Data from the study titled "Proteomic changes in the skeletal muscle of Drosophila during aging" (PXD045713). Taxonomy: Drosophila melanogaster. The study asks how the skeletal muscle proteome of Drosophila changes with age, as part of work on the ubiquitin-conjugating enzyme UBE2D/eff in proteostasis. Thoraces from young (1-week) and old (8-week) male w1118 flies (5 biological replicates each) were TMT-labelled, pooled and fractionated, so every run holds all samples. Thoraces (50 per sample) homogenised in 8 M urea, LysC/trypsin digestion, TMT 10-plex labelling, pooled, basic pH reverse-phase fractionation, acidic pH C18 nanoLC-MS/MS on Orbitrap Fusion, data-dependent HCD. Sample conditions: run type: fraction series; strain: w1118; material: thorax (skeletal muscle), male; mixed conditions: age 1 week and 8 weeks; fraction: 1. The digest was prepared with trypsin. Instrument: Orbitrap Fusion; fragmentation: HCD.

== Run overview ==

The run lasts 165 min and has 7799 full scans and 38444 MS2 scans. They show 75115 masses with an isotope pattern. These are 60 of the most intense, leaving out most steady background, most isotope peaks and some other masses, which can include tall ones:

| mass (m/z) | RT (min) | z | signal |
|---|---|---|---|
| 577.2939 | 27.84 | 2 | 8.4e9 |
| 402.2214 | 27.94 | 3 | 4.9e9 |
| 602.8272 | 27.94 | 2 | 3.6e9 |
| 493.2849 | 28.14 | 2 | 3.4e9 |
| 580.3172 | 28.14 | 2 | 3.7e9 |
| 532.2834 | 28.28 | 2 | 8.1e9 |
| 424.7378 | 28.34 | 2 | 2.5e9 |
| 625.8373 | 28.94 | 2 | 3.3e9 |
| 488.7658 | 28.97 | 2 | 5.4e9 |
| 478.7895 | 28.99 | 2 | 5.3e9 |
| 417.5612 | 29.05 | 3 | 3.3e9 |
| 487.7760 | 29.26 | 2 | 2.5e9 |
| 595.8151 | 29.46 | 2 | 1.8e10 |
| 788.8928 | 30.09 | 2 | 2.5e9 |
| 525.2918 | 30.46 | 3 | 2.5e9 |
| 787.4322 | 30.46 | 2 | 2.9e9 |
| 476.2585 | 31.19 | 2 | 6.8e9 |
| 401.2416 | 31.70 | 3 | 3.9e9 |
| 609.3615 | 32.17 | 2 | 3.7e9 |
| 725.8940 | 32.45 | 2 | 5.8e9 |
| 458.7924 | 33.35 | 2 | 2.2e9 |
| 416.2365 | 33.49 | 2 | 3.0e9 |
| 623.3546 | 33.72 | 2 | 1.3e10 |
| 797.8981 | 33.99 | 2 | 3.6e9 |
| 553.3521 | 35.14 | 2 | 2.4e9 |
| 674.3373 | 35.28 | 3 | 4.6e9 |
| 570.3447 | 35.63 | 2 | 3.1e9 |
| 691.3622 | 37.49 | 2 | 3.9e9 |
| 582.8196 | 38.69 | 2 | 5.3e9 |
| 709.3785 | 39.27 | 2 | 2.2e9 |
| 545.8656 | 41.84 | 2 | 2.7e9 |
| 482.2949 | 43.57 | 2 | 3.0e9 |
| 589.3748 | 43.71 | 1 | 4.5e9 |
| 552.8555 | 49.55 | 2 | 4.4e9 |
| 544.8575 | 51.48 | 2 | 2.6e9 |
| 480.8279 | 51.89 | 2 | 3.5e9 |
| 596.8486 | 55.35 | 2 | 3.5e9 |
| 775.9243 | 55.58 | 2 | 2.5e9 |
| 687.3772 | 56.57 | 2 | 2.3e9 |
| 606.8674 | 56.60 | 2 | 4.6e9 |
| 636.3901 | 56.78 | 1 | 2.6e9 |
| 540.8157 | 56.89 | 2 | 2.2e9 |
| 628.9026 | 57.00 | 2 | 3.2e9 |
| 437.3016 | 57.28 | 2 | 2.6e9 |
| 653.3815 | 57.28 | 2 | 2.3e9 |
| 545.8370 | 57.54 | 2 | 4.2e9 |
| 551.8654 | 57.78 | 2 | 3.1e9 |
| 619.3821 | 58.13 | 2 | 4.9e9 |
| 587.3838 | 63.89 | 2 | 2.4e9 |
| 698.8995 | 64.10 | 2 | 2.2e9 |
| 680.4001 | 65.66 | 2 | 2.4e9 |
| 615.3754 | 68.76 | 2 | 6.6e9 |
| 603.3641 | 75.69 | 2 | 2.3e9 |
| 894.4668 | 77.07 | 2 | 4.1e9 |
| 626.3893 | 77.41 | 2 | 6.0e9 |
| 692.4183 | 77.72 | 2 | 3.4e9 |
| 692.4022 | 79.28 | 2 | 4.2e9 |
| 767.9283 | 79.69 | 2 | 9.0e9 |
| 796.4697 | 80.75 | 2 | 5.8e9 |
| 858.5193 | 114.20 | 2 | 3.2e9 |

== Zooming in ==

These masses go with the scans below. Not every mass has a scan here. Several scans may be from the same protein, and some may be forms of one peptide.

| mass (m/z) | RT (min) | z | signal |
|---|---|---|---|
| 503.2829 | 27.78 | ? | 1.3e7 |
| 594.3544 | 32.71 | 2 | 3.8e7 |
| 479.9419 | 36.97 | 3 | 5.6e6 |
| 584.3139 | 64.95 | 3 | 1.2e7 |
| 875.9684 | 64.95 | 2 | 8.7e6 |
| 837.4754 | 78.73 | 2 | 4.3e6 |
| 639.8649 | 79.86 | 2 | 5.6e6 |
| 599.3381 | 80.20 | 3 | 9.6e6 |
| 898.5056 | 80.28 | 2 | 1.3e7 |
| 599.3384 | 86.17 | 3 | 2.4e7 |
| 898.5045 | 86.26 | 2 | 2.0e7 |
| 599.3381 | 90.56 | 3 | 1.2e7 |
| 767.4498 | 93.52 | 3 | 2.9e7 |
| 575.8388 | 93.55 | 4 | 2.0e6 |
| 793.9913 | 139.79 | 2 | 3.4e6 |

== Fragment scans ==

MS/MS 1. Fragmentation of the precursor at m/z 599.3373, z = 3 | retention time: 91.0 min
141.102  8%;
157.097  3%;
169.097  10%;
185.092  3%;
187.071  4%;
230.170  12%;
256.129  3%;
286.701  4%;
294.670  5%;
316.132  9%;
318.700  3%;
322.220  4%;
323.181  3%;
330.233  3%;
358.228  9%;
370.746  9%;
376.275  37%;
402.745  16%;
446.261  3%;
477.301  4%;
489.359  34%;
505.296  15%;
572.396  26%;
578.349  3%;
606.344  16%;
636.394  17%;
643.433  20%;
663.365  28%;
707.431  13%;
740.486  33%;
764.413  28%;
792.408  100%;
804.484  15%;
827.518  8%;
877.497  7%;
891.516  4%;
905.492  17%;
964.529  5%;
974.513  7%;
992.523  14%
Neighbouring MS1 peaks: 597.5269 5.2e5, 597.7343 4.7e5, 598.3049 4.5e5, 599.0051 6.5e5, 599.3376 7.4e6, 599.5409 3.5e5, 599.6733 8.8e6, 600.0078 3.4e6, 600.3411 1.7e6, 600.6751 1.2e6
Peak identities:
b6 792.408
y1 376.275
y2 489.359
y5-CH4SO 740.486
a6 764.413
b5 663.365
y3-CH4SO 572.396
y4-CH4SO 643.433
b7 905.492
y3 636.394
b4 606.344
y5^2 402.745
y5 804.484
b3 505.296
b8 992.523
y4 707.431
intact tag 230.170
int(PA) 169.097
b2 358.228
int(PAM[+15.9949]) 316.132
y5-CH4SO^2 370.746
y6-CH4SO 827.518
int(PA-CO) 141.102
b8-H2O 974.513
a7 877.497
a8 964.529
int(GE) 187.071
a3 477.301
y3-CH4SO^2 286.701
y6 891.516
int(SP) 185.092
int(SPA) 256.129
y3^2 318.700
a4 578.349
a2 330.233
int(SP-CO) 157.097
y6^2 446.261
Top candidate: [+229.1629]-GAFTGEISPAM[+15.9949]LK[+229.1629]
Conf.: very high

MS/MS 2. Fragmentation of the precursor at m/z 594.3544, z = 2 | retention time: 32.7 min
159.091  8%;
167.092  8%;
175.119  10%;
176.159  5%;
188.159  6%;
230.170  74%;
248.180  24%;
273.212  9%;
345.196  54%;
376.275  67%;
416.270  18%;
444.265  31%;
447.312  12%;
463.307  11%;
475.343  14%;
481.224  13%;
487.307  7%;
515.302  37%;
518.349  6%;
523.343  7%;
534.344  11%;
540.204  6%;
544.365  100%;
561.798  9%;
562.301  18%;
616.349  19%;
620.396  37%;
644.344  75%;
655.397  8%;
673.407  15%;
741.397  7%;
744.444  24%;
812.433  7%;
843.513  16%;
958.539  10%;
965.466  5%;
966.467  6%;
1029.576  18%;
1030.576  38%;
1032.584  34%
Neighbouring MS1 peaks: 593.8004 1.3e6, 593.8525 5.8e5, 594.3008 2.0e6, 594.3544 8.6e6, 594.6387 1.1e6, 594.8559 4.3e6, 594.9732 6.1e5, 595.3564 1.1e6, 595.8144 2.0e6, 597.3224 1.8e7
Peak identities:
y3 544.365
b4 644.344
intact tag 230.170
y1 376.275
b1 345.196
b3 515.302
b2 444.265
y5 744.444
a4 616.349
a2 416.270
y6 843.513
y4 673.407
y2 447.312
y4-H2O 655.397
b6 812.433
b5 741.397
a3 487.307
Top candidate: [+229.1629]-DVAEPAK[+229.1629]
Conf.: very high

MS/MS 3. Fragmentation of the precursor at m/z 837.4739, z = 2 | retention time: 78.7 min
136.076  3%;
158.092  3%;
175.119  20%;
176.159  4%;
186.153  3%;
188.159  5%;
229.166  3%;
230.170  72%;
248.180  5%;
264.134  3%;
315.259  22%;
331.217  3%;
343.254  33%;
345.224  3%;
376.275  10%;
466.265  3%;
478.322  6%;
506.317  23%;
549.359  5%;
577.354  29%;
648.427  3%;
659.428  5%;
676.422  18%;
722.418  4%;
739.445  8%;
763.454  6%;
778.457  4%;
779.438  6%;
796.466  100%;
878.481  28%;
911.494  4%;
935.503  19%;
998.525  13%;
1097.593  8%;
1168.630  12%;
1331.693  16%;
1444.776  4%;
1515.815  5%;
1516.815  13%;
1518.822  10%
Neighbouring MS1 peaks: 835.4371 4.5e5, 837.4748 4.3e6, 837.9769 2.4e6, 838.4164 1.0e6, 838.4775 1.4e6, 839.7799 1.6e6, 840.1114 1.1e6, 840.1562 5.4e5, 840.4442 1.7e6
Peak identities:
y8 796.466
intact tag 230.170
b1 343.254
b3 577.354
b6 878.481
b2 506.317
a1 315.259
y1 175.119
b7 935.503
b4 676.422
y13 1331.693
y10 998.525
y12 1168.630
y7 739.445
y11 1097.593
b5 763.454
y8-NH3 779.438
a2 478.322
a3 549.359
y9 911.494
y7-NH3 722.418
y8-H2O 778.457
Y immonium 136.076
y1-NH3 158.092
a4 648.427
y3 345.224
int(PPSLA) 466.265
Top candidate: [+229.1629]-LYAVSDGPPSLAVR
Conf.: very high

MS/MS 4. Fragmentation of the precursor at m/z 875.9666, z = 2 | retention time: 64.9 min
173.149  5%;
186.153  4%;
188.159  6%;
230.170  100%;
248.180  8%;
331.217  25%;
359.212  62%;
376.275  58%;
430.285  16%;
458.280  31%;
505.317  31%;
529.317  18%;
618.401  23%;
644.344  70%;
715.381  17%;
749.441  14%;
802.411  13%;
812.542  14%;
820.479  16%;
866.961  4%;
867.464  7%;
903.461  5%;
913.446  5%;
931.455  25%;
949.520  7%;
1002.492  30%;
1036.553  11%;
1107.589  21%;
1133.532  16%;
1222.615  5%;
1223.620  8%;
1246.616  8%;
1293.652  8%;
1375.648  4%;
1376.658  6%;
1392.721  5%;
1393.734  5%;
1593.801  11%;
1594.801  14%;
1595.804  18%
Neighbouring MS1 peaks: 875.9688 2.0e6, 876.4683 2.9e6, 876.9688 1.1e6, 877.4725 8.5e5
Peak identities:
intact tag 230.170
b4 644.344
b1 359.212
y1 376.275
b2 458.280
y2 505.317
b8 1002.492
a1 331.217
b7 931.455
y3 618.401
y8 1107.589
b3 529.317
b5 715.381
y5 820.479
a2 430.285
b9 1133.532
y4 749.441
b6 802.411
y7 1036.553
y10 1293.652
y9 iso1 1223.620
b10 1246.616
precursor-H2O^2 iso1 867.464
y6 949.520
b11 iso1 1376.658
y9 1222.615
a7 903.461
b7-H2O 913.446
y11 iso1 1393.734
y11 1392.721
precursor-H2O^2 866.961
b11 1375.648
Top candidate: [+229.1629]-EVADASEAMLEK[+229.1629]
Conf.: very high

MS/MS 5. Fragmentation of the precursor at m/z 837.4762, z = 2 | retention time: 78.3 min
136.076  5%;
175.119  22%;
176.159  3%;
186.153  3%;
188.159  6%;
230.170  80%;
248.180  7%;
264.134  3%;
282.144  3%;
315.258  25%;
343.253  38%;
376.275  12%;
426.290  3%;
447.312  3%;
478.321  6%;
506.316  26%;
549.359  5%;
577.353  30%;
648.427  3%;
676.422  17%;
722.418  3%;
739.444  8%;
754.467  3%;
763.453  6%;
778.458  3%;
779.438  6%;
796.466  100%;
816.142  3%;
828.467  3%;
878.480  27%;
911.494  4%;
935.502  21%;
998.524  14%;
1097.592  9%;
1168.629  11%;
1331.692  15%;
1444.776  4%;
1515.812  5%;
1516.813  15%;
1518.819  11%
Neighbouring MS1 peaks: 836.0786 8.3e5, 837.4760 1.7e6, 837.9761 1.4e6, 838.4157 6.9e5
The same precursor as scan 3 and at about the same time. The peaks in common include scan 3's y1, y7, y8, y9, y10, y11, y12 and y13.
Peak identities:
y8 796.466
intact tag 230.170
b1 343.253
b3 577.353
b6 878.480
b2 506.316
a1 315.258
y1 175.119
b7 935.502
b4 676.422
y13 1331.692
y10 998.524
y12 1168.629
y11 1097.592
y7 739.444
y8-NH3 779.438
b5 763.453
a2 478.321
a3 549.359
Y immonium 136.076
y9 911.494
y7-NH3 722.418
y8-H2O 778.458
a4 648.427
int(PPS-H2O) 264.134
int(PPS) 282.144
precursor-H2O^2 828.467
Top candidate: [+229.1629]-LYAVSDGPPSLAVR
Conf.: very high

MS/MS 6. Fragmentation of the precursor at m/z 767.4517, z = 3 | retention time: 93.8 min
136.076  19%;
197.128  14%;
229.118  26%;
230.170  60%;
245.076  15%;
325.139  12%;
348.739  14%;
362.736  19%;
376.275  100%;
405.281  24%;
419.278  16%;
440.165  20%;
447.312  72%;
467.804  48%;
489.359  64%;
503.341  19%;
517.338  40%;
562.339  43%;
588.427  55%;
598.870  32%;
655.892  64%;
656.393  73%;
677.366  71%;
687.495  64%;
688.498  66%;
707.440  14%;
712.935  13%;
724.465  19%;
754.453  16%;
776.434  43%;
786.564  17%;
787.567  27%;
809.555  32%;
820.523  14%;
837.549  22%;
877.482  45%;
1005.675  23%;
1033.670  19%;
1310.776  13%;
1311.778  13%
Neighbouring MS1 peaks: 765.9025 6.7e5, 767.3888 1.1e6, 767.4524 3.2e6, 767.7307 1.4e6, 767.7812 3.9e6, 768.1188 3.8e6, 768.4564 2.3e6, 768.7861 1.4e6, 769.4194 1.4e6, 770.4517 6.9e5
Peak identities:
y1 376.275
b9^2 iso1 656.393
y2 447.312
y4 677.366
b9^2 655.892
intact tag 230.170
b6^2 467.804
y6 877.482
y5 776.434
y3 562.339
b7^2 517.338
a5 809.555
b8^2 598.870
a7 1005.675
b5 837.549
b4 724.465
b4^2 362.736
b7 1033.670
Y immonium 136.076
b5^2 419.278
b5-NH3 820.523
b4-NH3 707.440
int(PV) 197.128
b9 iso1 1311.778
b9 1310.776
Top candidate: [+229.1629]-RPLQIPVYNLTVDDAK[+229.1629]
Conf.: very high

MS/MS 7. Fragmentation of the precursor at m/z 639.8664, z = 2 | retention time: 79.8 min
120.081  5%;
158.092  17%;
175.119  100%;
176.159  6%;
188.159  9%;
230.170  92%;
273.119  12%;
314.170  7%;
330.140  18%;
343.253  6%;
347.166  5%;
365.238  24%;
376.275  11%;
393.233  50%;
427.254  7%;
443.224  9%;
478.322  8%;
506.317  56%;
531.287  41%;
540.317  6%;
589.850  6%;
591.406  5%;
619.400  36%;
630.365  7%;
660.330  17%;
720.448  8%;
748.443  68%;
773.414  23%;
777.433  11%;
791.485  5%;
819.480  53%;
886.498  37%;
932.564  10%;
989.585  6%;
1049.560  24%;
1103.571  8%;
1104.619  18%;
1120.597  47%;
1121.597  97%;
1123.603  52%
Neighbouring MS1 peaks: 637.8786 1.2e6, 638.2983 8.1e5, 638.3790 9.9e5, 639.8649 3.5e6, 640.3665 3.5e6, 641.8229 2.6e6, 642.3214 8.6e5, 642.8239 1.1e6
Peak identities:
y1 175.119
intact tag 230.170
b4 748.443
b2 506.317
b5 819.480
b1 393.233
y5 531.287
y8 886.498
b3 619.400
a1 365.238
y7 773.414
b8 1104.619
y3-NH3 330.140
y6 660.330
y1-NH3 158.092
y2-NH3 273.119
b6 932.564
y4-NH3 443.224
a2 478.322
a4 720.448
int(IEA) 314.170
int(LIEA) 427.254
b7 989.585
y3 347.166
a3 591.406
a5 791.485
Top candidate: [+229.1629]-YLIEALGDR
Conf.: very high

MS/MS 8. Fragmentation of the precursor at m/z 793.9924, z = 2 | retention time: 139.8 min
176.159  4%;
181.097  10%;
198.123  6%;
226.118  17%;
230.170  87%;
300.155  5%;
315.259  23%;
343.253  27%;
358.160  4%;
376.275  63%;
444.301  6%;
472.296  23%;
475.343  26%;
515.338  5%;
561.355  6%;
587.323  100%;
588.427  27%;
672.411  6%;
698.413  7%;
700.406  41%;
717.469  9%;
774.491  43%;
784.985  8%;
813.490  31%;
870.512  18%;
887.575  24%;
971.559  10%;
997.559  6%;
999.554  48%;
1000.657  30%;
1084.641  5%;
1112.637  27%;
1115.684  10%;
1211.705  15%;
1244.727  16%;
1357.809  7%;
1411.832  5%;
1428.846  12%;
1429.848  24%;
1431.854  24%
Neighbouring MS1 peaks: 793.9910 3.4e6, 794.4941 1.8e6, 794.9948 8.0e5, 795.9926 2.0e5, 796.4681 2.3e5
Peak identities:
b3 587.323
intact tag 230.170
y1 376.275
b7 999.554
y5 774.491
b4 700.406
b5 813.490
y7 1000.657
b1 343.253
y3 588.427
b8 1112.637
y2 475.343
y6 887.575
b2 472.296
a1 315.259
b6 870.512
y9 1244.727
b9 1211.705
y8 1115.684
a7 971.559
y4 717.469
precursor-H2O^2 784.985
a2 444.301
a4 672.411
int(LGE) 300.155
a8 1084.641
int(EDL) 358.160
Top candidate: [+229.1629]-IEDLLGELVK[+229.1629]
Conf.: very high

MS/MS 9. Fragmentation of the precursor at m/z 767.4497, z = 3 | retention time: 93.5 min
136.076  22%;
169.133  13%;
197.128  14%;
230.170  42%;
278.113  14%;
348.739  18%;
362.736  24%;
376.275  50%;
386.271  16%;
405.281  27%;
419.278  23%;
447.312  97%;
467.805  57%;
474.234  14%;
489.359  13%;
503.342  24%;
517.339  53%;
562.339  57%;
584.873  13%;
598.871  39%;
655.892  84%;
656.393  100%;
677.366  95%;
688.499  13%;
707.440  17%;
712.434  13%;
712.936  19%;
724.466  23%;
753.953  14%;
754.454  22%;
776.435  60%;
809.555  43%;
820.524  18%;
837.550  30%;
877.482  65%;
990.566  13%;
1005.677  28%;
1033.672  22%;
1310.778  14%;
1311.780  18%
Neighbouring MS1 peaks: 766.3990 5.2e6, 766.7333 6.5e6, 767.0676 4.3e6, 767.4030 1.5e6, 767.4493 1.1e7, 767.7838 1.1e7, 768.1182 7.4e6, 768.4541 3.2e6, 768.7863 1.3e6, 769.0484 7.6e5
Same precursor as scan 6 and at about the same time. The peaks in common include scan 6's b9, b9^2, y1, y2, y3, y4, y5 and y6.
Peak identities:
b9^2 iso1 656.393
y2 447.312
y4 677.366
b9^2 655.892
y6 877.482
y5 776.435
y3 562.339
b6^2 467.805
b7^2 517.339
y1 376.275
a5 809.555
intact tag 230.170
b8^2 598.871
b5 837.550
a7 1005.677
b4^2 362.736
b4 724.466
b5^2 419.278
b7 1033.672
Y immonium 136.076
b11-H2O^2 iso1 754.454
b10^2 iso1 712.936
b9 iso1 1311.780
b5-NH3 820.524
b4-NH3 707.440
b1 386.271
int(YN) 278.113
b9 1310.778
int(PV) 197.128
int(PVYN) 474.234
b11-H2O^2 753.953
int(PV-CO) 169.133
y7 990.566
b10^2 712.434
Top candidate: [+229.1629]-RPLQIPVYNLTVDDAK[+229.1629]
Conf.: very high

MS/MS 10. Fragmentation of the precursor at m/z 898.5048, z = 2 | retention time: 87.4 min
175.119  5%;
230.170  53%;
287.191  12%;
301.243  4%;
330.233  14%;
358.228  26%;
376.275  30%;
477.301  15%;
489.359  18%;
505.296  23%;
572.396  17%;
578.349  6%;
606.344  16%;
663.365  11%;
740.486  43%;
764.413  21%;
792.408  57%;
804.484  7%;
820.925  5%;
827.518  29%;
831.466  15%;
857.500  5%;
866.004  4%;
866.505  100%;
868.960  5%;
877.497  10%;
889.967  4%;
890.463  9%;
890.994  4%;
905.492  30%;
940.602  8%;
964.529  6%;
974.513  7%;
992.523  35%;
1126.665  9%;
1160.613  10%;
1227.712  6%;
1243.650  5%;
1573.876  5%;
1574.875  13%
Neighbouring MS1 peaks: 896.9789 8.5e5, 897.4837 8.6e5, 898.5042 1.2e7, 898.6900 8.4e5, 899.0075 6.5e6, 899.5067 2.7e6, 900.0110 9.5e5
Same neutral mass as scan 1, in a different charge state, but 4 min earlier. The peaks in common include that scan's b4, b5, b6, b7, b8, y1, y2 and y5.
Peak identities:
precursor-CH4SO^2 866.505
b6 792.408
intact tag 230.170
y5-CH4SO 740.486
b8 992.523
b7 905.492
y1 376.275
y6-CH4SO 827.518
b2 358.228
b3 505.296
a6 764.413
y2 489.359
y3-CH4SO 572.396
b4 606.344
a3 477.301
a2 330.233
b1 287.191
b5 663.365
a7 877.497
b10 1160.613
y9-CH4SO 1126.665
y7-CH4SO 940.602
y5 804.484
b8-H2O 974.513
a8 964.529
y10-CH4SO 1227.712
a4 578.349
b11-CH4SO 1243.650
Top candidate: [+229.1629]-GAFTGEISPAM[+15.9949]LK[+229.1629]
Conf.: very high

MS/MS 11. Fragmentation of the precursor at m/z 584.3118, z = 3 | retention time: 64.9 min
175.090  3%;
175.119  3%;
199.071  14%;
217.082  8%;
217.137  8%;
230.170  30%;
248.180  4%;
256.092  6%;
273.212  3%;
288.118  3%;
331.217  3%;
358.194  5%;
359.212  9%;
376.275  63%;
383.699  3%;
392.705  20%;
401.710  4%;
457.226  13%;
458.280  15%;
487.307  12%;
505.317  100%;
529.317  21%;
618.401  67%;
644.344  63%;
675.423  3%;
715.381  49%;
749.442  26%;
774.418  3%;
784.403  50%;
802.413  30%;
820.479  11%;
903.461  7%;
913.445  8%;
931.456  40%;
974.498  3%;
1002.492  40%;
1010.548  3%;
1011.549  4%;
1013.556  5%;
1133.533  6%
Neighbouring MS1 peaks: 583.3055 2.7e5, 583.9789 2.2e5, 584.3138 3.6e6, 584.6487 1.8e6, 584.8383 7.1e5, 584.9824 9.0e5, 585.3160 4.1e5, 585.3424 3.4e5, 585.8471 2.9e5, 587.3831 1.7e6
The same neutral mass as scan 4, in a different charge state and at about the same time. Recurring here: that scan's b7, b8, b9, y1, y2, y3, y4 and y5.
Peak identities:
y2 505.317
y3 618.401
b4 644.344
y1 376.275
b6-H2O 784.403
b5 715.381
b8 1002.492
b7 931.456
intact tag 230.170
b6 802.413
y4 749.442
b3 529.317
b2 458.280
int(SE-H2O) 199.071
y2-H2O 487.307
y5 820.479
b1 359.212
b7-H2O 913.445
int(SE) 217.082
a7 903.461
b9 1133.533
a8 974.498
a6 774.418
int(ASE) 288.118
a1 331.217
Top candidate: [+229.1629]-EVADASEAMLEK[+229.1629]
Conf.: very high

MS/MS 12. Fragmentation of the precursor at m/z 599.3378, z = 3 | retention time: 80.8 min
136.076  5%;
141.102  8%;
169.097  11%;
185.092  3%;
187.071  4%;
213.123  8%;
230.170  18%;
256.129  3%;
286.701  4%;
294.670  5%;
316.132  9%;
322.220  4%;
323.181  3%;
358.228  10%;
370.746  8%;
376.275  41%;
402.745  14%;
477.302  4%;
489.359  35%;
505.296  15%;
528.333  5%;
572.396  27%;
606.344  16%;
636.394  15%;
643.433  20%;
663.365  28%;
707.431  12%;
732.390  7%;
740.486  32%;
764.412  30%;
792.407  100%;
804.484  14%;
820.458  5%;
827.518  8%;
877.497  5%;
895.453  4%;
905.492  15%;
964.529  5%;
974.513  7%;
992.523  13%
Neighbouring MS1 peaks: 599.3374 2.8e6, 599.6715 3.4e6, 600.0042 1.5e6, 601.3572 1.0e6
The same precursor as scan 1, but 10 min earlier. The peaks in common include that scan's b7, b8, y1, y2, y3, y4, y5 and y5^2.
Peak identities:
b6 792.407
y1 376.275
y2 489.359
y5-CH4SO 740.486
a6 764.412
b5 663.365
y3-CH4SO 572.396
y4-CH4SO 643.433
intact tag 230.170
b4 606.344
b7 905.492
b3 505.296
y3 636.394
y5 804.484
y5^2 402.745
b8 992.523
y4 707.431
int(PA) 169.097
b2 358.228
int(PAM[+15.9949]) 316.132
y5-CH4SO^2 370.746
int(PA-CO) 141.102
y6-CH4SO 827.518
b8-H2O 974.513
a7 877.497
a8 964.529
int(GE) 187.071
a3 477.302
int(SPA) 256.129
int(SP) 185.092
Top candidate: [+229.1629]-GAFTGEISPAM[+15.9949]LK[+229.1629]
Conf.: very high

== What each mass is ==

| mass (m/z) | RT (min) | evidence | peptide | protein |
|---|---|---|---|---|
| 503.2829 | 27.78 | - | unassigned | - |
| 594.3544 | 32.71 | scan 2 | [+229.1629]-DVAEPAK[+229.1629] | gfzf |
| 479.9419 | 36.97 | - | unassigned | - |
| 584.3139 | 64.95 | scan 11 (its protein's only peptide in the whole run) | [+229.1629]-EVADASEAMLEK[+229.1629] | Nmt (rests on one peptide) |
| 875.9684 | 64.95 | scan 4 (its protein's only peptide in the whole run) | [+229.1629]-EVADASEAMLEK[+229.1629] | Nmt (rests on one peptide) |
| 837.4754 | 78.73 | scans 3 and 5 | [+229.1629]-LYAVSDGPPSLAVR | gfzf |
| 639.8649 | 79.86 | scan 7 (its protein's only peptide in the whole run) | [+229.1629]-YLIEALGDR | JMJD7 (rests on one peptide) |
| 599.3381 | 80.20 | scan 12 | [+229.1629]-GAFTGEISPAM[+15.9949]LK[+229.1629] | Tpi |
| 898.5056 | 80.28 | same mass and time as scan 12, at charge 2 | [+229.1629]-GAFTGEISPAM[+15.9949]LK[+229.1629] | Tpi |
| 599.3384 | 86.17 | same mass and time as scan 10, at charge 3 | [+229.1629]-GAFTGEISPAM[+15.9949]LK[+229.1629] | Tpi |
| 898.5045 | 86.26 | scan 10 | [+229.1629]-GAFTGEISPAM[+15.9949]LK[+229.1629] | Tpi |
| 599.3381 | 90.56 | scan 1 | [+229.1629]-GAFTGEISPAM[+15.9949]LK[+229.1629] | Tpi |
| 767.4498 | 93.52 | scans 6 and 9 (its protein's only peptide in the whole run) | [+229.1629]-RPLQIPVYNLTVDDAK[+229.1629] | Fatty acyl-CoA reductase (D9PTW2) (rests on one peptide) |
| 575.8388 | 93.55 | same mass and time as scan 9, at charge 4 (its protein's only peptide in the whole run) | [+229.1629]-RPLQIPVYNLTVDDAK[+229.1629] | Fatty acyl-CoA reductase (D9PTW2) (rests on one peptide) |
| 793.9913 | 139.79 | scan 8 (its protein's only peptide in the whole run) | [+229.1629]-IEDLLGELVK[+229.1629] | eag (rests on one peptide) |

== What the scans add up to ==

- Scans 2, 3 and 5: 2 peptides of GST-containing FLYWCH zinc-finger protein (gfzf, Q6NP69). These scans cover residues 577-583 and 814-827 of its 1045 residues.